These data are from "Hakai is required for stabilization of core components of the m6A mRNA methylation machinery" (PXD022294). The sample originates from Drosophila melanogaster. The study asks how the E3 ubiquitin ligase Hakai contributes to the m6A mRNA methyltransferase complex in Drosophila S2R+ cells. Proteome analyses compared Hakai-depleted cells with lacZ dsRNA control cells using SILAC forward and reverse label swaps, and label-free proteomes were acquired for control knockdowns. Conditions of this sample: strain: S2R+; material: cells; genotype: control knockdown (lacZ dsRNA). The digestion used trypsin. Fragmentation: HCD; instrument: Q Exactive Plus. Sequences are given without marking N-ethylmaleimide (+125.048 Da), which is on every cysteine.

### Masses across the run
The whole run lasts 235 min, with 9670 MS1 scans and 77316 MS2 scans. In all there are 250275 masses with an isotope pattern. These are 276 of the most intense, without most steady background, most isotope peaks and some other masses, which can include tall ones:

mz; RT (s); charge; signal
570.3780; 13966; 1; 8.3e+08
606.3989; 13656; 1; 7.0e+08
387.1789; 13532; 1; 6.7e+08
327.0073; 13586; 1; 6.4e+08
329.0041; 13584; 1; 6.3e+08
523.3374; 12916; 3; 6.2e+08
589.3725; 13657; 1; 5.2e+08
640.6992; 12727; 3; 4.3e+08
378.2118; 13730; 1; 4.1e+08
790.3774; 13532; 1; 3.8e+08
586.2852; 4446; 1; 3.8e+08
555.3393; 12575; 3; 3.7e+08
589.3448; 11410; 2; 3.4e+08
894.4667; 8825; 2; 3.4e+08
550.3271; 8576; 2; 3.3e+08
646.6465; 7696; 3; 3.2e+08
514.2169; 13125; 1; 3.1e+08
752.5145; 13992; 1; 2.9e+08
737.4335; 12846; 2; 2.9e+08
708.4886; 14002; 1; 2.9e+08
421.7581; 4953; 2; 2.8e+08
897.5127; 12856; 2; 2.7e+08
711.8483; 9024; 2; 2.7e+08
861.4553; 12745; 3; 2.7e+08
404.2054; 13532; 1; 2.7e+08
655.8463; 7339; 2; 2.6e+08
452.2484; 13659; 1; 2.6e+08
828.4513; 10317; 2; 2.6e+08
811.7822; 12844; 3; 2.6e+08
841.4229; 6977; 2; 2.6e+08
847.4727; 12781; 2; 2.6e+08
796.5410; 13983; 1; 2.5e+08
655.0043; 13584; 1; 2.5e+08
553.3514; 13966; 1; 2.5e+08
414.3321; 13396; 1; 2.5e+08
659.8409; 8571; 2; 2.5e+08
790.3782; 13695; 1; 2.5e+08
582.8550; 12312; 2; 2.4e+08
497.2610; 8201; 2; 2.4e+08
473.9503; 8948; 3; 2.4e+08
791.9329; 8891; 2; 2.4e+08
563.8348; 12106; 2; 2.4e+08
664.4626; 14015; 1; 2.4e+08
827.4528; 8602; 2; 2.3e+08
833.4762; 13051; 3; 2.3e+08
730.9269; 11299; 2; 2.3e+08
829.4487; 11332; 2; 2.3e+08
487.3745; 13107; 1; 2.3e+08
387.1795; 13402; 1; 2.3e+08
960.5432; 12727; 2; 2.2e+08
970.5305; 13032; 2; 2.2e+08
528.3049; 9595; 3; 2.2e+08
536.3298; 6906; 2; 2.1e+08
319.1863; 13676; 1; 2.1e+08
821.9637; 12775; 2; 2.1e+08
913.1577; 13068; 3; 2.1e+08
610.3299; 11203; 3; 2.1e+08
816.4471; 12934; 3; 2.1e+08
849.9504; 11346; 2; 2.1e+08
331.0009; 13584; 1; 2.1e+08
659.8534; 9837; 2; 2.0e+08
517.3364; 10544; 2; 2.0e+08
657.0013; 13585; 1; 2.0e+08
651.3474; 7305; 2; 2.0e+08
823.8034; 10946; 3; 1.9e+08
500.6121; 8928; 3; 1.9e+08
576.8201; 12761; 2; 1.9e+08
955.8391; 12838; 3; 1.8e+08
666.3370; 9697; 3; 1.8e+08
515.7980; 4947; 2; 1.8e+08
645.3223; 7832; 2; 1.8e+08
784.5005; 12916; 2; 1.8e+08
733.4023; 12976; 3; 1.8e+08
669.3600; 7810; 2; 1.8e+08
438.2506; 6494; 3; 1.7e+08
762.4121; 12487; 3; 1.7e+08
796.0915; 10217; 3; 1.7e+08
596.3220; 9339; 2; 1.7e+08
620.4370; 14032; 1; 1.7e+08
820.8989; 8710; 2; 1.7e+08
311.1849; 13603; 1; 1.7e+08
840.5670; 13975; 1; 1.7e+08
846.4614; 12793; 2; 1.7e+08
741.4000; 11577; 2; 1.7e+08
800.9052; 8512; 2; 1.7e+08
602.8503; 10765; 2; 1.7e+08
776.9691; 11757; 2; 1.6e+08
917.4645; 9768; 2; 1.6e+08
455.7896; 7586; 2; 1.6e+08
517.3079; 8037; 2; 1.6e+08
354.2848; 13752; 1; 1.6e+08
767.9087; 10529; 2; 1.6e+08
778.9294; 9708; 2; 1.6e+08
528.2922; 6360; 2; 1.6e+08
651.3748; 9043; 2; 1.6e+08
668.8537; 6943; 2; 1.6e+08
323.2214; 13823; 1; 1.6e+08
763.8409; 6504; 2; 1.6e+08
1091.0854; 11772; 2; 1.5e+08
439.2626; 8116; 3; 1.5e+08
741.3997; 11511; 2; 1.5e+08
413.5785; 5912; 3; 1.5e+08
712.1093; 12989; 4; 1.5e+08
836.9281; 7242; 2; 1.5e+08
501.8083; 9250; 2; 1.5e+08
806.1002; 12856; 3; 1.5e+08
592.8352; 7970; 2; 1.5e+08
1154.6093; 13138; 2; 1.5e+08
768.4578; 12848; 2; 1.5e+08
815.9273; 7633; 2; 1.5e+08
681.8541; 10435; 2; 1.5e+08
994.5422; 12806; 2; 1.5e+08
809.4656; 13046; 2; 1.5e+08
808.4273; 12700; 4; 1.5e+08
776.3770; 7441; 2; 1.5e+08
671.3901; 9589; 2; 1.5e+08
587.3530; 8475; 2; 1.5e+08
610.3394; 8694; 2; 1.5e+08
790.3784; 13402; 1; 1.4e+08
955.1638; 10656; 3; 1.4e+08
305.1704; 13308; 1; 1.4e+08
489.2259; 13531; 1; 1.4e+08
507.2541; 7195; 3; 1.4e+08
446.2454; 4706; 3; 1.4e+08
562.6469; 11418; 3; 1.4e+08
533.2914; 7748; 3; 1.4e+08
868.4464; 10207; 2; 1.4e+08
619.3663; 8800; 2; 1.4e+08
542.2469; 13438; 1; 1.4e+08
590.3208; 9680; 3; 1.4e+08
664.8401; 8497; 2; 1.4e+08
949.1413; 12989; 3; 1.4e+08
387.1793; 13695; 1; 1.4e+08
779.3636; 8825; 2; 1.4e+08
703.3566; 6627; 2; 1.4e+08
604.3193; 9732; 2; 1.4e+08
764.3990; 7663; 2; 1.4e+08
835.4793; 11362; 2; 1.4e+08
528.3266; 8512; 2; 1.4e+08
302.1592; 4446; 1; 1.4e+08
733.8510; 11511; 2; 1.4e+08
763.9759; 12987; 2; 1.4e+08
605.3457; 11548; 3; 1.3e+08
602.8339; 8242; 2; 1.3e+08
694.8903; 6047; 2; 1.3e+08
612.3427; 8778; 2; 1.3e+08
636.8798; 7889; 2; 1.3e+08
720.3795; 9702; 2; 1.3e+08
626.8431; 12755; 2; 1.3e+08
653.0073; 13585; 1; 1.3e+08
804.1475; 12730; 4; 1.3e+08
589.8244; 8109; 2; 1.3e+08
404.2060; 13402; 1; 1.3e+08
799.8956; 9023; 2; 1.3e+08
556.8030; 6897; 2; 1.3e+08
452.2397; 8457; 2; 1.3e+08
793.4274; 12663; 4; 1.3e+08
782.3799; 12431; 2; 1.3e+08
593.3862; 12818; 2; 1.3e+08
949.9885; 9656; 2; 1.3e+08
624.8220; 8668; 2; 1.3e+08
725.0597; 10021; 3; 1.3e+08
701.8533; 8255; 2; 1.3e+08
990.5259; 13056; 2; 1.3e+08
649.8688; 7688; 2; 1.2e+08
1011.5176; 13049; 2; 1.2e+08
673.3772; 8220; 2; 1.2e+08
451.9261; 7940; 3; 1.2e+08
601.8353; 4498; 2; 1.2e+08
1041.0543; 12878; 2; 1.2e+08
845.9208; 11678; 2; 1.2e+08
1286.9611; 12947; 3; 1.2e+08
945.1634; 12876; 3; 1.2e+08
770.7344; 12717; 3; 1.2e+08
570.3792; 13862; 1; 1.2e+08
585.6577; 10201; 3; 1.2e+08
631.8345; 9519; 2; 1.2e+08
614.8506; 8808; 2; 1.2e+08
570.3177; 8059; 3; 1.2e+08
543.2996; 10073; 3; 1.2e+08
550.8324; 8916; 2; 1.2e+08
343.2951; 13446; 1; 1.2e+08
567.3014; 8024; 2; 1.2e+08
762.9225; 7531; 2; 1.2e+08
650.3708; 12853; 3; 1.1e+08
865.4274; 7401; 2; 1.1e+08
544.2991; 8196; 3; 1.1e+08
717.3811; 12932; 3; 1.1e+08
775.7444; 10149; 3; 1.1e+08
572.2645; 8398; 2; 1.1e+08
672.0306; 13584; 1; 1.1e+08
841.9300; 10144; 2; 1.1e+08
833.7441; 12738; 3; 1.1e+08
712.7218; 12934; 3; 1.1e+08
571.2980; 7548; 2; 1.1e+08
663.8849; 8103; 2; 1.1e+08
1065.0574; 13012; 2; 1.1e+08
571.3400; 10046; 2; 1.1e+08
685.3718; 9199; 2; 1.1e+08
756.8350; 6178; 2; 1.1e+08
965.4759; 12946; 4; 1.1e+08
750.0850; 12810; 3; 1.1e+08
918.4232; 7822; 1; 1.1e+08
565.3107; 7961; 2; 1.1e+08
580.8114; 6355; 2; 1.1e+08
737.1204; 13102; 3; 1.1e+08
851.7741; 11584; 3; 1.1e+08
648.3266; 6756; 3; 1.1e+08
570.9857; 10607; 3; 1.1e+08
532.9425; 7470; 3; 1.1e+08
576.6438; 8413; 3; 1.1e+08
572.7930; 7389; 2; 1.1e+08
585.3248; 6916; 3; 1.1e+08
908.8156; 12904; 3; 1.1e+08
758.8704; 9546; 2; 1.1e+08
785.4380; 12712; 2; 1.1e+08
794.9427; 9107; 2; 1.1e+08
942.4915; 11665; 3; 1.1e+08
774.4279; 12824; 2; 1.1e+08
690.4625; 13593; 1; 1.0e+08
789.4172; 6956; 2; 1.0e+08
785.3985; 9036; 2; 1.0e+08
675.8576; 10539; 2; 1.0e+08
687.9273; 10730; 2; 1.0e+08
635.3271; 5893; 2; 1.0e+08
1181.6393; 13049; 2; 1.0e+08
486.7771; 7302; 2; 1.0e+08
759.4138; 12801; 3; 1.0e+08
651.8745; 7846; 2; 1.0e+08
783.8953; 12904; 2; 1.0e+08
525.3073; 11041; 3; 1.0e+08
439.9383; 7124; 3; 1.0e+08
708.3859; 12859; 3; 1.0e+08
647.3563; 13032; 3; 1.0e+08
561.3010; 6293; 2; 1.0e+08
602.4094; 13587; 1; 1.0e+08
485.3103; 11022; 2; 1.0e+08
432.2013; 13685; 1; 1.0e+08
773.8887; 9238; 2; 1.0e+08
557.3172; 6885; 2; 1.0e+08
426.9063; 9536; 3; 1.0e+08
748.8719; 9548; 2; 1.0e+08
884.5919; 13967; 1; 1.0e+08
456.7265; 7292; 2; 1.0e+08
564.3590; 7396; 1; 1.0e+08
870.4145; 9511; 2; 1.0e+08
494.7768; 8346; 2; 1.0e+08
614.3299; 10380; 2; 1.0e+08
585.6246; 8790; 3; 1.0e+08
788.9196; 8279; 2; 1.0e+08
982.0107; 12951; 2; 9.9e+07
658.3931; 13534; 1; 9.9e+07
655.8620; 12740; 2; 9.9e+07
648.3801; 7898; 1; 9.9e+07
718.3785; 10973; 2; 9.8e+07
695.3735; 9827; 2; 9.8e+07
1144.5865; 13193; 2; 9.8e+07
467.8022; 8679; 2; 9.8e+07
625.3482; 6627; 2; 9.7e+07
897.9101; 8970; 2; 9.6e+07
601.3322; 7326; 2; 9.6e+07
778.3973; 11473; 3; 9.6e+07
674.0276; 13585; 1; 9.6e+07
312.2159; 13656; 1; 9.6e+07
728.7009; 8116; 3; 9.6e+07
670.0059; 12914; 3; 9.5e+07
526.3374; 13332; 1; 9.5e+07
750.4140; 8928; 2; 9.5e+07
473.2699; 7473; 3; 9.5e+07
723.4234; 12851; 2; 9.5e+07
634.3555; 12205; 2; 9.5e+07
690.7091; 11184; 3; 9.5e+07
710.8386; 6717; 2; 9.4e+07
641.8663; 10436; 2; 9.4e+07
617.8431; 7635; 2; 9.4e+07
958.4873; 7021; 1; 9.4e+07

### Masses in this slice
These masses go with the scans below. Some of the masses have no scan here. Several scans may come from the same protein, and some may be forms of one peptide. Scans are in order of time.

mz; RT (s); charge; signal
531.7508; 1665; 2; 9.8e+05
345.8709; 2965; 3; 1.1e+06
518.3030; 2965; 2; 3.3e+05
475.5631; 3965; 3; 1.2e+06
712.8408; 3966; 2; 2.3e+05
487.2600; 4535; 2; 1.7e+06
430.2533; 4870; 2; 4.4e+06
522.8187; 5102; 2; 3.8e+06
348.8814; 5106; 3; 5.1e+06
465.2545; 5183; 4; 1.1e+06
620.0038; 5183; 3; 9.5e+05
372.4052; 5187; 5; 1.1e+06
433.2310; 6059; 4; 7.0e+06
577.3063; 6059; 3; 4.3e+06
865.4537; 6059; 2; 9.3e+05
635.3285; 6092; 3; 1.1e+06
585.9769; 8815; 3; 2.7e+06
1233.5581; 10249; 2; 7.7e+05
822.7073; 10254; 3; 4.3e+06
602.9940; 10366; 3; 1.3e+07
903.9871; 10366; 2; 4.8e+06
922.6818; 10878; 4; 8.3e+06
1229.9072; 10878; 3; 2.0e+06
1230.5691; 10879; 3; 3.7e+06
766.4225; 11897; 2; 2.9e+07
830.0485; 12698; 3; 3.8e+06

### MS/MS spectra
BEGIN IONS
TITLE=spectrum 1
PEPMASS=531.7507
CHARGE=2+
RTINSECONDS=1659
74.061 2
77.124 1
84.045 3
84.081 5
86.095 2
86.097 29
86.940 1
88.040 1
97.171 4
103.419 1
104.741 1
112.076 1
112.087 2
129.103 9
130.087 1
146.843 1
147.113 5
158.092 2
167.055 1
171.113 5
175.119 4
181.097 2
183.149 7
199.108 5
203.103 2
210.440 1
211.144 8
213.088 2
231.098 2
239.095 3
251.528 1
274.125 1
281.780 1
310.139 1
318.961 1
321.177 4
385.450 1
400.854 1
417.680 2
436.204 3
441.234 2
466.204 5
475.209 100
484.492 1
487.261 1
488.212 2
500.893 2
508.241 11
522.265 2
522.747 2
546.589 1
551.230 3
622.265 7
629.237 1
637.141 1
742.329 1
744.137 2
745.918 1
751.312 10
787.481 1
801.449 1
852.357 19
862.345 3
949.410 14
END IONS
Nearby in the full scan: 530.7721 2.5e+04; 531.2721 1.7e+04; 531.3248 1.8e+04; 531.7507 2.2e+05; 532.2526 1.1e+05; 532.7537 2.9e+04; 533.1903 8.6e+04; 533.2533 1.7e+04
Marked peaks: 475.209 y9(2+) | 86.097 L/I immonium | 852.357 y8 | 949.410 y9 | 751.312 y7 | 129.103 y1-18 | 211.144 b2 | 183.149 a2 | 622.265 y6 | 199.108 internal PT | 147.113 y1 | 171.113 internal PT-28 | 84.081 K-17 immonium | 466.204 y9-18(2+) | 321.177 y3 | 436.204 y4 | 84.045 E-18 immonium | 551.230 y5 | 203.103 internal TE-28 | 417.680 y8-18(2+) | 231.098 internal TE | 74.061 T immonium | 522.747 precursor-18(2+) | 441.234 b4 | 181.097 internal PT-18 | 213.088 internal TE-18 | 130.087 y1-17 | 742.329 b7 | 88.040 D immonium
Candidates, best first:
1) IPTEADDSSK: near certain, 99%
Source protein: Ubiquitin carboxyl-terminal hydrolase 7 (Usp7, Q9VYQ8)

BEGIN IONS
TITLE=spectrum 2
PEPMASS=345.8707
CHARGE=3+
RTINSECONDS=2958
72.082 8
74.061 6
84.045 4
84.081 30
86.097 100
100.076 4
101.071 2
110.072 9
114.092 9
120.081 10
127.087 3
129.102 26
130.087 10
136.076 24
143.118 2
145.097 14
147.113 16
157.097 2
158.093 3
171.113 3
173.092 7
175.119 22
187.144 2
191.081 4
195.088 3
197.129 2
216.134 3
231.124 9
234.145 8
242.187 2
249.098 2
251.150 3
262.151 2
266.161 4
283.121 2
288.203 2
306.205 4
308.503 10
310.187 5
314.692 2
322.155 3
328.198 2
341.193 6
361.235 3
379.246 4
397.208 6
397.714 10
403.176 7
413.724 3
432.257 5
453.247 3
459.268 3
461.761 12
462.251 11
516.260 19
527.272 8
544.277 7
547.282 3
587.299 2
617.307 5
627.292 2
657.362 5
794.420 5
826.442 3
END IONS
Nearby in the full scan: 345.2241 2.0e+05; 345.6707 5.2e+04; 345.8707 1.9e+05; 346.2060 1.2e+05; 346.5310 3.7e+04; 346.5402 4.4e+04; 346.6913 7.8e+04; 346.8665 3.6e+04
Marked peaks: 86.097 L/I immonium | 84.081 K-17 immonium | 129.102 y1-18 | 136.076 Y immonium | 147.113 y1 | 461.761 y7(2+) | 120.081 F immonium | 397.714 y6(2+) | 130.087 y1-17 | 110.072 H immonium | 234.145 y2 | 544.277 y4 | 74.061 y1(2+) | 397.208 y3 | 657.362 y5 | 794.420 y6 | 379.246 b3 | 266.161 internal KH | 453.247 y7-17(2+) | 361.235 b3-18 | 216.134 y2-18 | 251.150 internal HL | 242.187 b2
Candidates, best first:
1) IKHLFYSK: near certain, 99%
Source protein: Ubiquitin carboxyl-terminal hydrolase 7 (Usp7, Q9VYQ8)

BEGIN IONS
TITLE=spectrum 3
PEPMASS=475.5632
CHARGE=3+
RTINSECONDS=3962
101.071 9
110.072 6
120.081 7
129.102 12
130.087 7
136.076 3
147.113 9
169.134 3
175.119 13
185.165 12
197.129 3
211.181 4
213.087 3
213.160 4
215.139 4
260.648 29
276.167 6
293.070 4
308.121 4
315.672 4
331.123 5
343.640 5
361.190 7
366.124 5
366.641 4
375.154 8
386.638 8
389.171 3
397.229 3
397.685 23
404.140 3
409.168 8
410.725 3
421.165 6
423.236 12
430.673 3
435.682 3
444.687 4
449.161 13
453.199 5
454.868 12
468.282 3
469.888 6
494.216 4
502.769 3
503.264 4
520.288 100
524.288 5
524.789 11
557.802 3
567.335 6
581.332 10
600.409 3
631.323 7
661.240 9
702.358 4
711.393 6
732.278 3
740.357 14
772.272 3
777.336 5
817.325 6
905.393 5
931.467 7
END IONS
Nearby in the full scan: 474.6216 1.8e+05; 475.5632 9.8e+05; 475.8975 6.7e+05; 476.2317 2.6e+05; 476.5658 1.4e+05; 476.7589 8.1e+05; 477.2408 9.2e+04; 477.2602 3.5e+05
Marked peaks: 520.288 y4 | 260.648 y4(2+) | 175.119 y1 | 423.236 y3 | 101.071 Q immonium | 631.323 y5-17 | 120.081 F immonium | 931.467 y8 | 276.167 y2 | 110.072 H immonium | 469.888 precursor-17(3+) | 905.393 b7 | 453.199 b7(2+) | 777.336 b6 | 366.124 b2 | 503.264 y4-17 | 494.216 b3 | 444.687 b7-17(2+) | 315.672 y5-18(2+) | 702.358 y6-17 | 389.171 b6(2+) | 213.087 internal PD
Candidates, best first:
1) CHKPDAQPFTR: near certain, 99%
Source protein: Ubiquitin carboxyl-terminal hydrolase 7 (Usp7, Q9VYQ8)

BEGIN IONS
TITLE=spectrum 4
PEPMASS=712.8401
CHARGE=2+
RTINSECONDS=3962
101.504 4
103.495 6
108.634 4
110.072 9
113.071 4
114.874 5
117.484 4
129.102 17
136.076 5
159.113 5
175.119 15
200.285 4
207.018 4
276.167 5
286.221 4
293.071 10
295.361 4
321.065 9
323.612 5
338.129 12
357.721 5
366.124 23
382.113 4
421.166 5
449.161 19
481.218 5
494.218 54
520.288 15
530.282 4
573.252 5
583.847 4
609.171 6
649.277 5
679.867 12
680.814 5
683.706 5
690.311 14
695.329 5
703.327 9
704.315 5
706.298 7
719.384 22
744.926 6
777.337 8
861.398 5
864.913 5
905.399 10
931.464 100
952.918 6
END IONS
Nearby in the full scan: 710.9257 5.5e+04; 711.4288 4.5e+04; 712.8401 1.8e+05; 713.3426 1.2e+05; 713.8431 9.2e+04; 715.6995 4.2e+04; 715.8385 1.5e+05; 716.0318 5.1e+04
Same neutral mass as scan 3, at another charge and at about the same time. The peaks in common include that scan's b2, b3, b6, b7, y1, y2, y4 and y8.
Marked peaks: 931.464 y8 | 494.218 b3 | 366.124 b2 | 719.384 y6 | 520.288 y4 | 175.119 y1 | 338.129 a2 | 905.399 b7 | 110.072 H immonium | 777.337 b6 | 706.298 b5 | 276.167 y2 | 530.282 y9(2+)
Candidates, best first:
1) CHKPDAQPFTR: near certain, 99%
Source protein: Ubiquitin carboxyl-terminal hydrolase 7 (Usp7, Q9VYQ8)

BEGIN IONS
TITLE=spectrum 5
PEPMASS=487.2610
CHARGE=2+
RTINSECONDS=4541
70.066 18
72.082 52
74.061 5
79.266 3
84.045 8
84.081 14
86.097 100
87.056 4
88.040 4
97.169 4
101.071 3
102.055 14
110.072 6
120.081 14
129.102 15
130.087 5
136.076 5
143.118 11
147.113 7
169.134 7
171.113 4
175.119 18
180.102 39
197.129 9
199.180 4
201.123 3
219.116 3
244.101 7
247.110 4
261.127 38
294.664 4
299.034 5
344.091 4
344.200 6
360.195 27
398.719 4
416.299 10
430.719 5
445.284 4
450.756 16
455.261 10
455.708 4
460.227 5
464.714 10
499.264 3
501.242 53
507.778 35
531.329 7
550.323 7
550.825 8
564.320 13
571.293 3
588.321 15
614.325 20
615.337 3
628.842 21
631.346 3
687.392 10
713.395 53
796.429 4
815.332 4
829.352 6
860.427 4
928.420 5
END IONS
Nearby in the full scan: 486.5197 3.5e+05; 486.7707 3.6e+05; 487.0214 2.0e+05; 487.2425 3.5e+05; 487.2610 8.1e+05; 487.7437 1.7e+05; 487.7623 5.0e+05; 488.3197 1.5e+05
Marked peaks: 86.097 L/I immonium | 713.395 y6 | 501.242 y4 | 72.082 V immonium | 261.127 b2 | 360.195 b3 | 614.325 y5 | 175.119 y1 | 70.066 P immonium | 455.261 precursor-64(2+) | 197.129 b2-64 | 430.719 y7(2+) | 796.429 y7-64 | 87.056 N immonium | 88.040 D immonium | 860.427 y7 | 247.110 internal M(ox)V | 398.719 y7-64(2+) | 219.116 internal M(ox)V-28
Candidates, best first:
1) IM(ox)VIPNDR: near certain, 99%
Source protein: Ubiquitin carboxyl-terminal hydrolase 7 (Usp7, Q9VYQ8)

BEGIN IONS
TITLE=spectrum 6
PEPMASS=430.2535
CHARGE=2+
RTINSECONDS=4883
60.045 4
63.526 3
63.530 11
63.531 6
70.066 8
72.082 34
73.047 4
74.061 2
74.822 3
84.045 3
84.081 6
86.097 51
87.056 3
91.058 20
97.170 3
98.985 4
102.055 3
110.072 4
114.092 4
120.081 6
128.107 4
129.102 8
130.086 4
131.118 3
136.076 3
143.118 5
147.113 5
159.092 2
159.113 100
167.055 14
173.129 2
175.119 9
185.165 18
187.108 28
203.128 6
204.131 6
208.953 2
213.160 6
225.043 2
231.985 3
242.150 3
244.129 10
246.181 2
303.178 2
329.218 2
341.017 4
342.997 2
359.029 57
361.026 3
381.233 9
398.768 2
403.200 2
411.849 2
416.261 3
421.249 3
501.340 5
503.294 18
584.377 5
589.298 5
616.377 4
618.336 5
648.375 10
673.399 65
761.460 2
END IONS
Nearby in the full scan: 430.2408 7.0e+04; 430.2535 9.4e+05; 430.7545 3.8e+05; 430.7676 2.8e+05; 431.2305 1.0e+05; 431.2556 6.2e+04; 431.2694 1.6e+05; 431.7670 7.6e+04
Marked peaks: 159.113 a2 | 673.399 y6 | 86.097 L/I immonium | 72.082 V immonium | 187.108 b2 | 503.294 y4 | 244.129 b3 | 175.119 y1 | 60.045 a1 | 616.377 y5 | 416.261 y3 | 242.150 internal LQ | 84.045 Q-17 immonium | 421.249 precursor-18(2+) | 303.178 y2
Candidates, best first:
1) SVGLSLQR: near certain, 99%
Source protein: Ubiquitin carboxyl-terminal hydrolase 7 (Usp7, Q9VYQ8)

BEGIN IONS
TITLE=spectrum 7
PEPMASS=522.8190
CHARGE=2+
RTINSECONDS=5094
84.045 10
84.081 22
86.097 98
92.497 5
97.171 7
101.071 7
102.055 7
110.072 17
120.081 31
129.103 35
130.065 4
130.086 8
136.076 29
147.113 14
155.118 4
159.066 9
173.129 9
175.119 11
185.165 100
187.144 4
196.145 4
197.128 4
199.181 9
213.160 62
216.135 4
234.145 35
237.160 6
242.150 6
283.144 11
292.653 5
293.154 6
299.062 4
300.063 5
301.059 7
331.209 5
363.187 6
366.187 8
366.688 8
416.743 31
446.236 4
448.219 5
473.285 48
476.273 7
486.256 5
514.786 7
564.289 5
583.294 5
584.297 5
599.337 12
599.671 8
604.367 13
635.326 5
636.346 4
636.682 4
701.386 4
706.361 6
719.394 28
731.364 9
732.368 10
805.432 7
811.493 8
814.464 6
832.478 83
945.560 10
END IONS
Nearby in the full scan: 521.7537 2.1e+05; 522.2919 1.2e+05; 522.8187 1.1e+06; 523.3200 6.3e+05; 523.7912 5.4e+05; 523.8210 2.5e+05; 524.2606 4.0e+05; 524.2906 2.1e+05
Marked peaks: 185.165 a2 | 86.097 L/I immonium | 832.478 y7 | 213.160 b2 | 473.285 y8(2+) | 129.103 y1-18 | 234.145 y2 | 416.743 y7(2+) | 719.394 y6 | 84.081 K-17 immonium | 147.113 y1 | 604.367 y5 | 945.560 y8 | 84.045 E-18 immonium | 811.493 b7 | 130.086 y1-17 | 102.055 E immonium | 476.273 y4 | 363.187 y3 | 814.464 y7-18 | 486.256 internal DKLE | 701.386 y6-18 | 216.135 y2-18
Candidates, best first:
1) VLLDKLESK: near certain, 99%
Source protein: Ubiquitin carboxyl-terminal hydrolase 7 (Usp7, Q9VYQ8)

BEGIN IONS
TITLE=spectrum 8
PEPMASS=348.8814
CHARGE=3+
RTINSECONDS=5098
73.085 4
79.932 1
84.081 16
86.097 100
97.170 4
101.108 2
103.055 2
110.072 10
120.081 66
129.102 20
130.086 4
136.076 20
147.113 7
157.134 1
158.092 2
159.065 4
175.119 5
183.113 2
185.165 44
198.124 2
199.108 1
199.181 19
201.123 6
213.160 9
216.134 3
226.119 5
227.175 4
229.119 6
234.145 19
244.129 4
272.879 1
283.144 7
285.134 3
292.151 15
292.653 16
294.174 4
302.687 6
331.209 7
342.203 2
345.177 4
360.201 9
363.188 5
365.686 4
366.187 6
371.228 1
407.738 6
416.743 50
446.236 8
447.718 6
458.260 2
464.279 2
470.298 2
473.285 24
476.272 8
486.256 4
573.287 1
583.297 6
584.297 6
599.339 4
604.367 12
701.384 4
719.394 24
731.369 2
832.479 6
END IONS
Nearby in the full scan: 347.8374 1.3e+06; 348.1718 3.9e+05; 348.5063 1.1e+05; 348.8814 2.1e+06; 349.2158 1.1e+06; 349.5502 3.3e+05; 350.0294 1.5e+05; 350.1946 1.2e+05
Same neutral mass as scan 7, in a different charge state and at about the same time. The peaks in common include that scan's y2, y3, y4, y5, y6, y7, y7(2+) and y8(2+).
Marked peaks: 86.097 L/I immonium | 416.743 y7(2+) | 185.165 a2 | 719.394 y6 | 473.285 y8(2+) | 129.102 y1-18 | 234.145 y2 | 199.181 internal LL-28 | 84.081 K-17 immonium | 604.367 y5 | 360.201 y6(2+) | 213.160 b2 | 476.272 y4 | 147.113 y1 | 229.119 internal LD | 407.738 y7-18(2+) | 302.687 y5(2+) | 832.479 y7 | 201.123 internal LD-28 | 363.188 y3 | 486.256 internal DKLE | 244.129 internal DK | 345.177 y3-18 | 130.086 y1-17 | 701.384 y6-18 | 227.175 internal LL | 294.174 y5-17(2+) | 216.134 y2-18 | 464.279 y8-18(2+) | 458.260 y4-18 | 101.108 K immonium | 470.298 internal LLDK | 342.203 internal LLD | 371.228 internal KLE
Candidates, best first:
1) VLLDKLESK: near certain, 99%
Source protein: Ubiquitin carboxyl-terminal hydrolase 7 (Usp7, Q9VYQ8)

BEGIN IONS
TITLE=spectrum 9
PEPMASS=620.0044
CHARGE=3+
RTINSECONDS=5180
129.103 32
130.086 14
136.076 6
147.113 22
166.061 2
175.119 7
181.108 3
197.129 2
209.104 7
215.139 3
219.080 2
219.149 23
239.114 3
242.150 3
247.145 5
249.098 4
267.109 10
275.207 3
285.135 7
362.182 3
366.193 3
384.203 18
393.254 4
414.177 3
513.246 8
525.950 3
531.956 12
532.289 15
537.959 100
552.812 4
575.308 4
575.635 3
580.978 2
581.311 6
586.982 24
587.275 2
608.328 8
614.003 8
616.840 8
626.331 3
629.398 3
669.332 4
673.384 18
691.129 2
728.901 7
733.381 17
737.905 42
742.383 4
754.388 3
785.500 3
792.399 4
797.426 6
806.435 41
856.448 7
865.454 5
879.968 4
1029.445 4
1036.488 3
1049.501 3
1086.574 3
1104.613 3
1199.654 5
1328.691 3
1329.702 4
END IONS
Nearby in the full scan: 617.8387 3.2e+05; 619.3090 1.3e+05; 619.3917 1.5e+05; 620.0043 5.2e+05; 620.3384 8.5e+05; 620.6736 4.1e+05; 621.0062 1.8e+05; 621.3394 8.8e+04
Marked peaks: 537.959 y14(3+) | 737.905 y13(2+) | 806.435 y14(2+) | 129.103 y1-18 | 586.982 y15(3+) | 219.149 a2 | 147.113 y1 | 384.203 b3 | 673.384 y12(2+) | 130.086 y1-17 | 267.109 internal HE | 616.840 y11(2+) | 614.003 precursor-18(3+) | 513.246 b4 | 728.901 y13-18(2+) | 285.135 internal FH | 856.448 b15(2+) | 797.426 y14-18(2+) | 247.145 b2 | 552.812 y10(2+) | 393.254 y7(2+) | 879.968 y15(2+) | 792.399 b14(2+) | 249.098 internal HE-18 | 626.331 b5 | 1104.613 y10 | 275.207 y2 | 414.177 internal FHE | 629.398 y6 | 239.114 internal HE-28 | 242.150 internal LQ | 754.388 b6 | 366.193 b3-18 | 785.500 y7 | 197.129 internal PV
Candidates, best first:
1) VFHELQFGDRPVGTKK: near certain, 99%
Source protein: Ubiquitin carboxyl-terminal hydrolase 7 (Usp7, Q9VYQ8)

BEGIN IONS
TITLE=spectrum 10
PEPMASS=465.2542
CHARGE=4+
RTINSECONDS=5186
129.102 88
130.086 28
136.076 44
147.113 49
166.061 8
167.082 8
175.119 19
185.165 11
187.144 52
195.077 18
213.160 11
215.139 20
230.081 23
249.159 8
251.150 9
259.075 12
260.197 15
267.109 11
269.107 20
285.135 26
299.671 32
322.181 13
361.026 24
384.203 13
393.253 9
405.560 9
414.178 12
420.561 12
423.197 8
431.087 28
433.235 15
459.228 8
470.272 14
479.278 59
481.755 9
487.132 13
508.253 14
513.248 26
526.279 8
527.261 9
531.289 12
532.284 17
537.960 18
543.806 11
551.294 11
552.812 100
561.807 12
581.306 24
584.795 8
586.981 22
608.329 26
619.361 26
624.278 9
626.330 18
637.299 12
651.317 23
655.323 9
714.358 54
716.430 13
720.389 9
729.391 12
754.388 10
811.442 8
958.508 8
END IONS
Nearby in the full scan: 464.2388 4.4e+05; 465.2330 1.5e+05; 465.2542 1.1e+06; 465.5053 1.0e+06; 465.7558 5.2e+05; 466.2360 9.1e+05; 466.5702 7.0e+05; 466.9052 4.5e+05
The same neutral mass as scan 9, in a different charge state and at about the same time. Shared peaks include scan 9's b4, b5, b6, y1, y7(2+), y10(2+), y14(3+) and y15(3+).
Marked peaks: 552.812 y10(2+) | 129.102 y1-18 | 479.278 y9(2+) | 147.113 y1 | 130.086 y1-17 | 513.248 b4 | 586.981 y15(3+) | 626.330 b5 | 537.960 y14(3+) | 508.253 internal HELQ | 470.272 y9-18(2+) | 384.203 b3 | 729.391 y13-17(2+) | 414.178 internal FHE | 543.806 y10-18(2+) | 754.388 b6 | 655.323 b11-17(2+) | 393.253 y7(2+) | 527.261 internal FHEL
Candidates, best first:
1) VFHELQFGDRPVGTKK: near certain, 99%
Source protein: Ubiquitin carboxyl-terminal hydrolase 7 (Usp7, Q9VYQ8)

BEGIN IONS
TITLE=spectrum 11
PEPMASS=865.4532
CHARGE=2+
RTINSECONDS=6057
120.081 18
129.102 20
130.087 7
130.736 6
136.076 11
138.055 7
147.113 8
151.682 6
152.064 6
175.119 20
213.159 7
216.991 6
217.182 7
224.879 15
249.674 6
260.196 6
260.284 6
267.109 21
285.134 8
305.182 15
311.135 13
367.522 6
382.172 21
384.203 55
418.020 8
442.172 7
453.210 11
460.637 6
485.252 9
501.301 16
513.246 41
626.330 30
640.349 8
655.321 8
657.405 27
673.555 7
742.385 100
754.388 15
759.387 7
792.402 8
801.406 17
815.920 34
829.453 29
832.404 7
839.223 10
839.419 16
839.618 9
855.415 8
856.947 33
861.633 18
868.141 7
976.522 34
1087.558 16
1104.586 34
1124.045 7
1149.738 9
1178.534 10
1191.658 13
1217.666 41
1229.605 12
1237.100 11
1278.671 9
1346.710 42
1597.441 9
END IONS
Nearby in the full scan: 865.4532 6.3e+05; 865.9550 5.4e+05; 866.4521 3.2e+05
Against scan 10, this peptide measures about 128.10 Da lighter. Recurring here: that scan's b3, b4, b5, b6 and y1.
Marked peaks: 742.385 y13(2+) | 384.203 b3 | 1346.710 y12 | 513.246 b4 | 1217.666 y11 | 1104.586 y10 | 815.920 y14(2+) | 976.522 y9 | 856.947 precursor-17(2+) | 626.330 b5 | 829.453 y8 | 657.405 y6 | 267.109 internal HE | 129.102 y1-18 | 120.081 F immonium | 1087.558 y10-17 | 501.301 y5 | 754.388 b6 | 305.182 y3 | 1229.605 b10 | 485.252 a4 | 147.113 y1 | 655.321 b11-17(2+) | 285.134 internal FH | 792.402 b14(2+) | 130.087 y1-17
Candidates, best first:
1) VFHELQFGDRPVGTK: near certain, 99%
Source protein: Ubiquitin carboxyl-terminal hydrolase 7 (Usp7, Q9VYQ8)

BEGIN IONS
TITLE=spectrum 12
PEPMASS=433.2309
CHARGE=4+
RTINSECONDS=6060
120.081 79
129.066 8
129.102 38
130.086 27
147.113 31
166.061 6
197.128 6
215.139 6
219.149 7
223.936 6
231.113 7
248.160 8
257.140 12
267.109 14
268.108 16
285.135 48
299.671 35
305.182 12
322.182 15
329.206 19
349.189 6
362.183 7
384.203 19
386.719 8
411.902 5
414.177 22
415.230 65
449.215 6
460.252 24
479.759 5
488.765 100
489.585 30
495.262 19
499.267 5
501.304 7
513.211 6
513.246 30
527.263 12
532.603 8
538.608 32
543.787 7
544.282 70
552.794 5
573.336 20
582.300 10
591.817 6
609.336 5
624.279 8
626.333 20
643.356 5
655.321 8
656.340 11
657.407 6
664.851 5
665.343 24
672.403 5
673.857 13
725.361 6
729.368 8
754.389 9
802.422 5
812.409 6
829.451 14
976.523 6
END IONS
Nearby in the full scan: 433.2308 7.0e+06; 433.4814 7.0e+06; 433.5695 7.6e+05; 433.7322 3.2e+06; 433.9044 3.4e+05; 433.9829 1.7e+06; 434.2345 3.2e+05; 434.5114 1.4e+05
Same neutral mass as scan 11, in a different charge state and at about the same time. Recurring here: scan 11's b5, b6, y1, y3, y5, y6, y8 and y9.
Marked peaks: 488.765 y9(2+) | 120.081 F immonium | 544.282 y14(3+) | 415.230 y8(2+) | 285.135 internal FH | 129.102 y1-18 | 147.113 y1 | 513.246 b4 | 130.086 y1-17 | 665.343 y12-17(2+) | 414.177 internal FHE | 626.333 b5 | 495.262 y13(3+) | 384.203 b3 | 329.206 y6(2+) | 829.451 y8 | 267.109 internal HE | 673.857 y12(2+) | 305.182 y3 | 527.263 internal FHEL | 257.140 internal FH-28 | 754.389 b6 | 386.719 y7(2+) | 248.160 y2 | 655.321 b11-17(2+) | 501.304 y5 | 219.149 a2 | 543.787 y10-18(2+) | 976.523 y9 | 657.407 y6 | 197.128 internal PV | 552.794 y10(2+) | 479.759 y9-18(2+) | 609.336 y11(2+) | 664.851 y12-18(2+)
Candidates, best first:
1) VFHELQFGDRPVGTK: near certain, 99%
Source protein: Ubiquitin carboxyl-terminal hydrolase 7 (Usp7, Q9VYQ8)
Likely also present: M(ox)LDHLVISTPR (3+, m/z 433.24): 460.252 y4 | 513.211 b4 | 573.336 y5 | 672.403 y6 | 725.361 b6

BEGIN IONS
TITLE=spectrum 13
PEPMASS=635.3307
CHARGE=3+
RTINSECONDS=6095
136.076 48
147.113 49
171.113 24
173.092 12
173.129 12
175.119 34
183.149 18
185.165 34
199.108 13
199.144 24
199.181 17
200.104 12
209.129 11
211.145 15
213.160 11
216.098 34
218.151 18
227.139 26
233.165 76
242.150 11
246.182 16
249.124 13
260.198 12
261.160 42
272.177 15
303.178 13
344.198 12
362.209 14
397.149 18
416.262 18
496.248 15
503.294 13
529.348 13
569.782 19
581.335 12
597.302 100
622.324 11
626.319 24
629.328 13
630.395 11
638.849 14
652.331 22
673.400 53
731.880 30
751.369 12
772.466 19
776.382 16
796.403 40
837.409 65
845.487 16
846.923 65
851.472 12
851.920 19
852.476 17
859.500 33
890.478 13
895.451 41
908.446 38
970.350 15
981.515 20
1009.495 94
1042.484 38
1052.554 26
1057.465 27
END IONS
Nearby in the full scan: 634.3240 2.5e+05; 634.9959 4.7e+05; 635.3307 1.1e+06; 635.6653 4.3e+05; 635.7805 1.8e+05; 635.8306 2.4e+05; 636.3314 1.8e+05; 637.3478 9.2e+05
Marked peaks: 597.302 y17(3+) | 846.923 y16(2+) | 673.400 y6 | 895.451 y17(2+) | 796.403 y15(2+) | 175.119 y1 | 859.500 y8 | 731.880 y14(2+) | 772.466 y7 | 183.149 a2 | 416.262 y3 | 211.145 b2 | 638.849 y12(2+) | 503.294 y4 | 629.328 precursor-17(3+) | 303.178 y2 | 581.335 y11(2+)
Candidates, best first:
1) IPTEADDSSKSVGLSLQR with an M+1 precursor: near certain, 99%
Source protein: Ubiquitin carboxyl-terminal hydrolase 7 (Usp7, Q9VYQ8)

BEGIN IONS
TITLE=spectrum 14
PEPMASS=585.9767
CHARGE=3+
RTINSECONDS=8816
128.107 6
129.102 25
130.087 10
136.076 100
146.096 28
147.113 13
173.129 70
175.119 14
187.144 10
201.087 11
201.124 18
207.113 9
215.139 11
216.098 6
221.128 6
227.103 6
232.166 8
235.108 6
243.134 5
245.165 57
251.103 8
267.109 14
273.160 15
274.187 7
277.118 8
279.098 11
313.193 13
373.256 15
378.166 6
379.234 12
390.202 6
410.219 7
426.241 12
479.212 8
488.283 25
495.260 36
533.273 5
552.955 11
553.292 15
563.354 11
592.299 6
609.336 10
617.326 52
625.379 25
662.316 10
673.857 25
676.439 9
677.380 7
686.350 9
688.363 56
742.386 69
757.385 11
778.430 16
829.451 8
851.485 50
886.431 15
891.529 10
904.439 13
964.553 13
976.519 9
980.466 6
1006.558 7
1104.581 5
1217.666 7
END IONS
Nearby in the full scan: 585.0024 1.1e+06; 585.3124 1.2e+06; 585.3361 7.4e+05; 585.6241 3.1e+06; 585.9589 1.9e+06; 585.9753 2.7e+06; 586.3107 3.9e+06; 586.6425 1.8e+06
Against scan 12, the neutral mass is about 26.01 Da heavier. Recurring here: that scan's y1, y8, y9, y11(2+), y12(2+) and y13(3+). Moved by the same mass: that scan's b3 to 410.219.
Marked peaks: 742.386 y13(2+) | 245.165 a2 | 495.260 y13(3+) | 673.857 y12(2+) | 129.102 y1-18 | 273.160 b2 | 147.113 y1 | 609.336 y11(2+) | 130.087 y1-17 | 976.519 y9 | 829.451 y8 | 1217.666 y11 | 410.219 b3 | 1104.581 y10
Candidates, best first:
1) (+26)-VFHELQFGDRPVGTK: likely, 75%
Source protein: Ubiquitin carboxyl-terminal hydrolase 7 (Usp7, Q9VYQ8), if the peptide is right

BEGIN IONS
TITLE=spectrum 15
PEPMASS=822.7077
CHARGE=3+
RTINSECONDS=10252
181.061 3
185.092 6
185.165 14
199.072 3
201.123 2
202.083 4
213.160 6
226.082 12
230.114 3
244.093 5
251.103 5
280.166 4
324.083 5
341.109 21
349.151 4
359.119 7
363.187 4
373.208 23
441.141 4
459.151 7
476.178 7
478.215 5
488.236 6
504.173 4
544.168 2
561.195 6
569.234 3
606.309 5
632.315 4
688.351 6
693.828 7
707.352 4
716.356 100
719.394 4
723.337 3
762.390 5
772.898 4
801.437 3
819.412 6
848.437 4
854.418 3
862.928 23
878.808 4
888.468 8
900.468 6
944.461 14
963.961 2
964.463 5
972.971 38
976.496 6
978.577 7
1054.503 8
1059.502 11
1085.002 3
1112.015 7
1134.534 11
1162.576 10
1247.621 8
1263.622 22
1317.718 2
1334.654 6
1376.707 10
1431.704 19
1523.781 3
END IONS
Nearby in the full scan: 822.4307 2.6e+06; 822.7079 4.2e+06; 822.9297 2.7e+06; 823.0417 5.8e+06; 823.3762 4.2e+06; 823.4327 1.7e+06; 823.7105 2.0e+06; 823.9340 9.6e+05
Marked peaks: 972.971 y16(2+) | 862.928 y14(2+) | 1263.622 y10 | 341.109 b3-18 | 944.461 y15(2+) | 226.082 b2-18 | 1376.707 y11 | 1162.576 y9 | 1054.503 y17(2+) | 1112.015 y18(2+) | 359.119 b3 | 561.195 b5-18 | 976.496 y8 | 819.412 y13(2+) | 964.463 y16-17(2+) | 762.390 y12(2+) | 244.093 b2 | 251.103 internal YS | 478.215 y4 | 606.309 y5 | 504.173 b4-18 | 848.437 y7 | 632.315 y10(2+) | 719.394 y6 | 363.187 y3 | 349.151 internal SNF | 202.083 internal SN | 854.418 y14-17(2+) | 1523.781 y12 | 963.961 y16-18(2+)
Candidates, best first:
1) ENDYGYSNFITWQELKDSEK: near certain, 99%
Source protein: Ubiquitin carboxyl-terminal hydrolase 7 (Usp7, Q9VYQ8)

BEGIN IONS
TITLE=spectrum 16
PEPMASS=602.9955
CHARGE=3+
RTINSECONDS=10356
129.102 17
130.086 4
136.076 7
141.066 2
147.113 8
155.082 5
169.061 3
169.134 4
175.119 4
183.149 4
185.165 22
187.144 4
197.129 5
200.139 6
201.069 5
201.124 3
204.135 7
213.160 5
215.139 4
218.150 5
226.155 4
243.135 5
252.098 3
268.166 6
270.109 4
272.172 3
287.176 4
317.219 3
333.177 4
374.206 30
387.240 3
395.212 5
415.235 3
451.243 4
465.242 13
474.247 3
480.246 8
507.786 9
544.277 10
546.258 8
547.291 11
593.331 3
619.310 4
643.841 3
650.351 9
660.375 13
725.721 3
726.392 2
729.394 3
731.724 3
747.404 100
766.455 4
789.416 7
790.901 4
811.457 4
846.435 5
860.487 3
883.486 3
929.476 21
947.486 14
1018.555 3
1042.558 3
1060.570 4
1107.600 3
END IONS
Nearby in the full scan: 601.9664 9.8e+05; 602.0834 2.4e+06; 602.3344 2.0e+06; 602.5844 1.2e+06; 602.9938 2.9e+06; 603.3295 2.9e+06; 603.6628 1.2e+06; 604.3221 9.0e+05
Marked peaks: 747.404 y7 | 374.206 y7(2+) | 929.476 b9-18 | 129.102 y1-18 | 947.486 b9 | 660.375 b6 | 465.242 b9-18(2+) | 547.291 b5 | 544.277 internal PGLFE | 650.351 y6 | 147.113 y1 | 480.246 y4 | 789.416 b7 | 204.135 y2 | 268.166 internal IPG | 395.212 b7(2+) | 197.129 internal TI-18 | 155.082 internal PG | 243.135 internal LE | 846.435 b8 | 215.139 internal TI | 187.144 internal TI-28 | 1060.570 b10 | 130.086 y1-17 | 333.177 y3 | 593.331 y5 | 860.487 y8 | 729.394 y7-18 | 474.247 b9(2+) | 1042.558 b10-18 | 1018.555 y10 | 415.235 internal PGLF | 883.486 b9-64
Candidates, best first:
1) M(ox)KGTILEGTIPGLFEGK: near certain, 99%
Source protein: Ubiquitin carboxyl-terminal hydrolase 7 (Usp7, Q9VYQ8)

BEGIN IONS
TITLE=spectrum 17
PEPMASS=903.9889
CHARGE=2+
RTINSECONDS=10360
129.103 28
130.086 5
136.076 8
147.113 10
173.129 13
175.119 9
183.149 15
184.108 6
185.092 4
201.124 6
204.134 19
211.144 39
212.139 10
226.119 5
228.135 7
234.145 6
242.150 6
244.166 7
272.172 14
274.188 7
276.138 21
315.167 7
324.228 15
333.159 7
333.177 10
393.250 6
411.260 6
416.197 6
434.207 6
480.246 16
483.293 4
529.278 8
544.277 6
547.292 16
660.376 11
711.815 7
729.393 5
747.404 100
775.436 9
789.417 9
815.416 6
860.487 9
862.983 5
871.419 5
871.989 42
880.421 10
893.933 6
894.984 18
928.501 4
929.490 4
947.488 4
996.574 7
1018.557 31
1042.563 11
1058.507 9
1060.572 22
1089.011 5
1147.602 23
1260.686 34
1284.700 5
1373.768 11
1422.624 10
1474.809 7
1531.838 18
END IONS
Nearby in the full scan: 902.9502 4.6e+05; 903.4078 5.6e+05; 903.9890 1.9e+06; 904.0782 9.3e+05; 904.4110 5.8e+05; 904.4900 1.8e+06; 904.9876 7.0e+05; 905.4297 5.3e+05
Same neutral mass as scan 16, at another charge and at about the same time. Shared peaks include that scan's b10, y1, y2, y3, y4, y7, y8 and y10.
Marked peaks: 747.404 y7 | 871.989 precursor-64(2+) | 211.144 internal IP | 1260.686 y12 | 1018.557 y10 | 129.103 y1-18 | 1147.602 y11 | 1060.572 b10 | 276.138 b2 | 204.134 y2 | 894.984 precursor-18(2+) | 1531.838 y15 | 547.292 b5 | 480.246 y4 | 183.149 internal IP-28 | 1373.768 y13 | 660.376 b6 | 1042.563 b10-18 | 212.139 b2-64 | 147.113 y1 | 333.177 y3 | 789.417 b7 | 860.487 y8 | 529.278 b5-18 | 315.167 y3-18 | 996.574 b10-64 | 1474.809 b14 | 333.159 b3 | 416.197 b4-18 | 434.207 b4 | 544.277 internal PGLFE | 130.086 y1-17 | 729.393 y7-18 | 947.488 b9 | 483.293 b5-64
Candidates, best first:
1) M(ox)KGTILEGTIPGLFEGK: near certain, 99%
Source protein: Ubiquitin carboxyl-terminal hydrolase 7 (Usp7, Q9VYQ8)

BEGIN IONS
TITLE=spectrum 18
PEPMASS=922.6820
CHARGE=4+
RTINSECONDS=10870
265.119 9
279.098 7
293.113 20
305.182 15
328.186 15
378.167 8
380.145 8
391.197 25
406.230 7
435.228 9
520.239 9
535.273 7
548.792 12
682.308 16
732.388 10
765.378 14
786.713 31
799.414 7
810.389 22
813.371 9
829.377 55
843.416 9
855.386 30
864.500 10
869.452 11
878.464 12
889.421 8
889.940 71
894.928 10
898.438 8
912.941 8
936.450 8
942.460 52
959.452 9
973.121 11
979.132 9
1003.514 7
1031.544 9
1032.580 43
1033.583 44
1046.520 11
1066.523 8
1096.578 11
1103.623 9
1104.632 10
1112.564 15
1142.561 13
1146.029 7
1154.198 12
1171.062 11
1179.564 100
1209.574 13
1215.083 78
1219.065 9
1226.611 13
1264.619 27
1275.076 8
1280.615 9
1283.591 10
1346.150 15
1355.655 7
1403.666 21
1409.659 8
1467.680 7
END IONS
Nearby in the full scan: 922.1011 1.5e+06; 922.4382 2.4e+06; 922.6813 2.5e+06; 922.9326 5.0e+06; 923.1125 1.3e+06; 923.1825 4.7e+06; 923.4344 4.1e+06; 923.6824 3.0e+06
Marked peaks: 1179.564 y22(2+) | 1215.083 y23(2+) | 786.713 y22(3+) | 1264.619 y24(2+) | 391.197 b3 | 810.389 y23(3+) | 1403.666 y26(2+) | 293.113 internal YE | 1346.150 y25(2+) | 305.182 y3 | 548.792 y11(2+) | 1154.198 y31(3+) | 1096.578 y11 | 869.452 y8 | 1171.062 y22-17(2+) | 732.388 y7 | 894.928 y17(2+) | 265.119 internal YE-28 | 435.228 y8(2+) | 520.239 b4 | 959.452 y18(2+) | 843.416 y24(3+) | 380.145 internal YES | 378.167 internal DYV | 1066.523 y20(2+) | 279.098 internal DY | 1467.680 y27(2+)
Candidates, best first:
1) NIYESFQDYVAPETLEGDNKYDAGVHGLQEASK: near certain, 99%
Source protein: Ubiquitin carboxyl-terminal hydrolase 7 (Usp7, Q9VYQ8)

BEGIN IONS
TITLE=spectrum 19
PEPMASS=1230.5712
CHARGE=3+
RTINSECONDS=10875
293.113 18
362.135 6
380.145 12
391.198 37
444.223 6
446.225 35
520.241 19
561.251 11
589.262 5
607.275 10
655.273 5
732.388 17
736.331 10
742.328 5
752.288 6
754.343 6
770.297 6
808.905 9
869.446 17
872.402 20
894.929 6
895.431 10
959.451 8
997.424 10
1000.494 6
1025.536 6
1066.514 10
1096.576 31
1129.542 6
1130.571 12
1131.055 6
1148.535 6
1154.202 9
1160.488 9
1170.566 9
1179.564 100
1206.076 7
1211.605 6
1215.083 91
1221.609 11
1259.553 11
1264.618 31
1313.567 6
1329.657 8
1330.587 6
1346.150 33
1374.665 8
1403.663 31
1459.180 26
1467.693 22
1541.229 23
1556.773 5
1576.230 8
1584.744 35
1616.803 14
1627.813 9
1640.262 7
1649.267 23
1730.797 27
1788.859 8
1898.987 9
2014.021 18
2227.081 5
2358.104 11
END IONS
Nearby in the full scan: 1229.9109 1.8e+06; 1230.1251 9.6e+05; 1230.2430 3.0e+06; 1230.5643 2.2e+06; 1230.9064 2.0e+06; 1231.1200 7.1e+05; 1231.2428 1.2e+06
Marked peaks: 1179.564 y22(2+) | 1215.083 y23(2+) | 391.198 b3 | 1584.744 y29(2+) | 1346.150 y25(2+) | 1264.618 y24(2+) | 1403.663 y26(2+) | 1096.576 y11 | 1730.797 y31(2+) | 1459.180 y27-17(2+) | 1541.229 y28(2+) | 1649.267 y30(2+) | 1467.693 y27(2+) | 520.241 b4 | 293.113 internal YE | 732.388 y7 | 869.446 y8 | 1616.803 y15 | 380.145 internal YES | 1259.553 b10 | 2358.104 y22 | 736.331 b6-18 | 895.431 y17(2+) 13C | 997.424 b8 | 1066.514 y20(2+) | 607.275 b5 | 808.905 y15(2+) | 1154.202 y31(3+) | 1170.566 y22-18(2+) | 1160.488 b9 | 1788.859 y17 | 1374.665 y13 | 959.451 y18(2+) | 1576.230 y29-17(2+) | 1206.076 y23-18(2+) | 1640.262 y30-18(2+) | 1211.605 y12 | 1330.587 b11 | 362.135 internal YES-18 | 894.929 y17(2+) | 1025.536 y10 | 754.343 b6 | 1313.567 b11-17 | 589.262 b5-18
Candidates, best first:
1) NIYESFQDYVAPETLEGDNKYDAGVHGLQEASK with an M+2 precursor: near certain, 99%
Source protein: Ubiquitin carboxyl-terminal hydrolase 7 (Usp7, Q9VYQ8)

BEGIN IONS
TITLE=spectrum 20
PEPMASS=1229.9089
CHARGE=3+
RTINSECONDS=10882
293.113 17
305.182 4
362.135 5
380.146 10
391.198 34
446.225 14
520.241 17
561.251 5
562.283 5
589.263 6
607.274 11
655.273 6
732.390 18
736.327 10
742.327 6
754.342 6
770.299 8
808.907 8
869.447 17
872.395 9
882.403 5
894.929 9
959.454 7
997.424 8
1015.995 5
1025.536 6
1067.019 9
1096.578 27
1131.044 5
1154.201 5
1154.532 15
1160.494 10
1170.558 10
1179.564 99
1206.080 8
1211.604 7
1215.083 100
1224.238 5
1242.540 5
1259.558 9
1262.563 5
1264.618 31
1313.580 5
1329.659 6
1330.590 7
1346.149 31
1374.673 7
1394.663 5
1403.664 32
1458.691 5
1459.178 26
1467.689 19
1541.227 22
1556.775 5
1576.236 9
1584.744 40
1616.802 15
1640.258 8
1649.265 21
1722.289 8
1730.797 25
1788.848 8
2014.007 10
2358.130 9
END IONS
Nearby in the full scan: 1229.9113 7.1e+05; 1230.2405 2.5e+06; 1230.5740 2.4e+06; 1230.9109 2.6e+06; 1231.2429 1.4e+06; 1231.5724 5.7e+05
Same neutral mass as scan 18, at another charge and at about the same time. Shared peaks include that scan's y18(2+), y22(2+), y23(2+), y24(2+), y25(2+), y26(2+), y27(2+) and y31(3+).
Marked peaks: 1215.083 y23(2+) | 1179.564 y22(2+) | 1584.744 y29(2+) | 391.198 b3 | 1403.664 y26(2+) | 1264.618 y24(2+) | 1346.149 y25(2+) | 1096.578 y11 | 1459.178 y27-17(2+) | 1730.797 y31(2+) | 1541.227 y28(2+) | 1649.265 y30(2+) | 1467.689 y27(2+) | 732.390 y7 | 520.241 b4 | 293.113 internal YE | 869.447 y8 | 1616.802 y15 | 1154.532 y31(3+) 13C | 607.274 b5 | 380.146 internal YES | 736.327 b6-18 | 1170.558 y22-18(2+) | 1160.494 b9 | 1259.558 b10 | 1576.236 y29-17(2+) | 894.929 y17(2+) | 2358.130 y22 | 997.424 b8 | 1206.080 y23-18(2+) | 1640.258 y30-18(2+) | 808.907 y15(2+) | 1722.289 y31-17(2+) | 1788.848 y17 | 1211.604 y12 | 959.454 y18(2+) | 1374.673 y13 | 1330.590 b11 | 1025.536 y10 | 754.342 b6 | 589.263 b5-18 | 562.283 y5 | 1224.238 precursor-17(3+) | 1394.663 y26-18(2+) | 882.403 b7 | 362.135 internal YES-18 | 1313.580 b11-17 | 1015.995 y19(2+) | 1131.044 y21(2+) | 1154.201 y31(3+) | 1458.691 y27-18(2+) | 1242.540 b10-17 | 305.182 y3
Candidates, best first:
1) NIYESFQDYVAPETLEGDNKYDAGVHGLQEASK: near certain, 99%
Source protein: Ubiquitin carboxyl-terminal hydrolase 7 (Usp7, Q9VYQ8)

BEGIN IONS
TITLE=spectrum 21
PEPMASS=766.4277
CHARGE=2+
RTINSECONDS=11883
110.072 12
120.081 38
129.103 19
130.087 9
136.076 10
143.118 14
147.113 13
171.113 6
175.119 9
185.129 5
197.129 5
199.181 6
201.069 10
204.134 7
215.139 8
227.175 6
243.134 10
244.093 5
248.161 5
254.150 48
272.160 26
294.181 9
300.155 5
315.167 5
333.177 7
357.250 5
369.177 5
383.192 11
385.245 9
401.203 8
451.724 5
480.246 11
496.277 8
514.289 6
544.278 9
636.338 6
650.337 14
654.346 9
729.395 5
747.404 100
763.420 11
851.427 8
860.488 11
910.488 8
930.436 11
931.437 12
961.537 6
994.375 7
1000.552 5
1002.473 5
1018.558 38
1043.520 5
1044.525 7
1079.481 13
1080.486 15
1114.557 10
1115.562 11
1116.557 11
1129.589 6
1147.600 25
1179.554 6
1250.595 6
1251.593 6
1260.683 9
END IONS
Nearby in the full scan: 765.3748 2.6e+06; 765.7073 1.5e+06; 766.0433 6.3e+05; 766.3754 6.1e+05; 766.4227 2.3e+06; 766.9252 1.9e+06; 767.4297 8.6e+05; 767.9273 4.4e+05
Against scan 17, this peptide measures about 275.12 Da lighter. Recurring here: scan 17's y2, y3, y4, y7, y8, y10, y11 and y12. Shifted by that mass: that scan's b6 to 385.245 (b4 here), b7 to 514.289 (b5 here).
Marked peaks: 747.404 y7 | 254.150 b3-18 | 1018.558 y10 | 120.081 F immonium | 272.160 b3 | 1147.600 y11 | 129.103 y1-18 | 143.118 internal GL-28 | 147.113 y1 | 860.488 y8 | 480.246 y4 | 243.134 internal LE | 654.346 b7-18 | 130.087 y1-17 | 385.245 b4 | 1260.683 y12 | 544.278 internal PGLFE | 401.203 internal LEGT | 215.139 internal TI | 496.277 b5-18 | 333.177 y3 | 204.134 y2 | 171.113 internal GL | 961.537 y9 | 1129.589 y11-18 | 199.181 internal IL-28 | 227.175 internal IL | 514.289 b5 | 197.129 internal TI-18 | 357.250 a4 | 315.167 y3-18 | 729.395 y7-18 | 1000.552 y10-18 | 300.155 internal LEG
Candidates, best first:
1) GTILEGTIPGLFEGK: very likely, 90%
Source protein: Ubiquitin carboxyl-terminal hydrolase 7 (Usp7, Q9VYQ8)

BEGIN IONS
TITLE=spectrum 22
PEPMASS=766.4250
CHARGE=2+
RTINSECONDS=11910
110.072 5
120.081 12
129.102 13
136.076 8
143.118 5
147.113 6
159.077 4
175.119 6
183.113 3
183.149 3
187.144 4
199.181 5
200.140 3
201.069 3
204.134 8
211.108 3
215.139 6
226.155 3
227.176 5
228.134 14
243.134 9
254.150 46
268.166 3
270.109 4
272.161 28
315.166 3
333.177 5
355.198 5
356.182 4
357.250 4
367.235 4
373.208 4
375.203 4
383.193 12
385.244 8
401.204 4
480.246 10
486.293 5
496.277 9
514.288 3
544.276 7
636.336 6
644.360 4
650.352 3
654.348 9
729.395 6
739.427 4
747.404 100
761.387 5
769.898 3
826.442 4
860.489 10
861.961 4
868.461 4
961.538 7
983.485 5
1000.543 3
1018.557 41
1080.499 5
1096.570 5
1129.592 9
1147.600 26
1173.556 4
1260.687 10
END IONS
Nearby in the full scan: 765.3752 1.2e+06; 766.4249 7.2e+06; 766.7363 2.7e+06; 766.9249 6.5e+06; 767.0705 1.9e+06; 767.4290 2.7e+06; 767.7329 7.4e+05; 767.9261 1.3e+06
The same precursor as scan 21 and at about the same time. The peaks in common include scan 21's y3, y4, y7, y8, y9, y10, y11 and y12.
Marked peaks: 747.404 y7 | 254.150 b3-18 | 1018.557 y10 | 272.161 b3 | 1147.600 y11 | 129.102 y1-18 | 120.081 F immonium | 480.246 y4 | 860.489 y8 | 1260.687 y12 | 243.134 internal LE | 1129.592 y11-18 | 654.348 b7-18 | 496.277 b5-18 | 385.244 b4 | 204.134 y2 | 961.538 y9 | 544.276 internal PGLFE | 729.395 y7-18 | 215.139 internal TI | 147.113 y1 | 333.177 y3 | 199.181 internal IL-28 | 486.293 a5 | 227.176 internal IL | 187.144 internal TI-28 | 401.204 internal LEGT | 367.235 b4-18 | 357.250 a4 | 159.077 b2 | 650.352 y6 | 1000.543 y10-18 | 315.166 y3-18 | 514.288 b5 | 268.166 internal IPG
Candidates, best first:
1) GTILEGTIPGLFEGK: near certain, 99%
Source protein: Ubiquitin carboxyl-terminal hydrolase 7 (Usp7, Q9VYQ8)

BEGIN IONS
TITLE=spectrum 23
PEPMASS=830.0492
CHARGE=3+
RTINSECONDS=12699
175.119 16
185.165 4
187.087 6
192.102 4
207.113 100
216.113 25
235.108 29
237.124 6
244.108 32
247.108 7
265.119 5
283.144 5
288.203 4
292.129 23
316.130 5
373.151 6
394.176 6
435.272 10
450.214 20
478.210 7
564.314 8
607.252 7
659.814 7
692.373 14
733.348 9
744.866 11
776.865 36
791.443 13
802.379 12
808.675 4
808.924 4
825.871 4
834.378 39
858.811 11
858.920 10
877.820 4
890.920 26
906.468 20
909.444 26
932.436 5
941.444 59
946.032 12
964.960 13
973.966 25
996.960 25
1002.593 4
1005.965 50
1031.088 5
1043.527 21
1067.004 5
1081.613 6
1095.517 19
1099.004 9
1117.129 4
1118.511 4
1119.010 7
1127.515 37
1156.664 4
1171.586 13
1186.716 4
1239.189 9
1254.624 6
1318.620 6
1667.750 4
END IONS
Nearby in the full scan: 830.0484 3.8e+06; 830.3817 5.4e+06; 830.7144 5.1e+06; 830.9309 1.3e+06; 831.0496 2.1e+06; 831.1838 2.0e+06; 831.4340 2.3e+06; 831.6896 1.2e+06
Marked peaks: 207.113 a2 | 941.444 y15(2+) | 1005.965 y16(2+) | 834.378 y13(2+) | 1127.515 y18(2+) | 776.865 y12(2+) | 244.108 internal GW | 235.108 b2 | 909.444 y15-64(2+) | 890.920 y14(2+) | 973.966 y16-64(2+) | 216.113 internal GW-28 | 996.960 y16-18(2+) | 292.129 b3 | 1043.527 y8 | 906.468 y7 | 450.214 a4 | 1095.517 y18-64(2+) | 175.119 y1 | 692.373 y5 | 791.443 y6 | 1171.586 y9 | 802.379 y13-64(2+) | 744.866 y12-64(2+) | 858.920 y14-64(2+) | 435.272 y3 | 1099.004 y17(2+) | 733.348 y11(2+) | 564.314 y4 | 659.814 y10(2+) | 478.210 b4 | 1119.010 y18-17(2+) | 607.252 b5 | 1318.620 y10 | 373.151 internal GWE | 1254.624 y10-64 | 932.436 y15-18(2+) | 1067.004 y17-64(2+) | 316.130 internal WE | 288.203 y2 | 1667.750 y13 | 1118.511 y18-18(2+) | 825.871 y13-17(2+)
Candidates, best first:
1) SFGWETLDSFM(ox)QHDVQEFLR: near certain, 99%
Source protein: Ubiquitin carboxyl-terminal hydrolase 7 (Usp7, Q9VYQ8)

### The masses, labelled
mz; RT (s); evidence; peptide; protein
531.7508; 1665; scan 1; IPTEADDSSK; Usp7
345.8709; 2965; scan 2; IKHLFYSK; Usp7
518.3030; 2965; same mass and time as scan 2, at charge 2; IKHLFYSK; Usp7
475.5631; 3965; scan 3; CHKPDAQPFTR; Usp7
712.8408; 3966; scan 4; CHKPDAQPFTR; Usp7
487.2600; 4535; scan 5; IM(ox)VIPNDR; Usp7
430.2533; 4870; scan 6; SVGLSLQR; Usp7
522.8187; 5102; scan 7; VLLDKLESK; Usp7
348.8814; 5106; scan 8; VLLDKLESK; Usp7
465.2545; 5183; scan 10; VFHELQFGDRPVGTKK; Usp7
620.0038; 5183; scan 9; VFHELQFGDRPVGTKK; Usp7
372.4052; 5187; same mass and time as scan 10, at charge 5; VFHELQFGDRPVGTKK; Usp7
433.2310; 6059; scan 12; VFHELQFGDRPVGTK; Usp7
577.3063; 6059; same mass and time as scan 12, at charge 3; VFHELQFGDRPVGTK; Usp7
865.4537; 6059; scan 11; VFHELQFGDRPVGTK; Usp7
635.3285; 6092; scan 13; IPTEADDSSKSVGLSLQR with an M+1 precursor; Usp7
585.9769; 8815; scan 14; (+26)-VFHELQFGDRPVGTK (uncertain); Usp7, if the peptide is right
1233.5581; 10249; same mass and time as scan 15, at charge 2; ENDYGYSNFITWQELKDSEK; Usp7
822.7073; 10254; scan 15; ENDYGYSNFITWQELKDSEK; Usp7
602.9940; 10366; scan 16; M(ox)KGTILEGTIPGLFEGK; Usp7
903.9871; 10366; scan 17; M(ox)KGTILEGTIPGLFEGK; Usp7
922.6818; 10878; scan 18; NIYESFQDYVAPETLEGDNKYDAGVHGLQEASK; Usp7
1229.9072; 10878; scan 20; NIYESFQDYVAPETLEGDNKYDAGVHGLQEASK; Usp7
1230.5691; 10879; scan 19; NIYESFQDYVAPETLEGDNKYDAGVHGLQEASK with an M+2 precursor; Usp7
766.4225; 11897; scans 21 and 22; GTILEGTIPGLFEGK; Usp7
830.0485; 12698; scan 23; SFGWETLDSFM(ox)QHDVQEFLR; Usp7

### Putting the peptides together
- Scans 1, 2, 3, 4, 5, 6, 7, 8, 9, 10, 11, 12, 13, 15, 16, 17, 18, 19, 20, 21, 22 and 23: 14 peptides of Ubiquitin carboxyl-terminal hydrolase 7 (Usp7, Q9VYQ8). These scans cover residues 132-139, 168-178, 181-208, 272-305, 309-354 and 386-418 of its 1129 residues. Scan 14 may belong here too.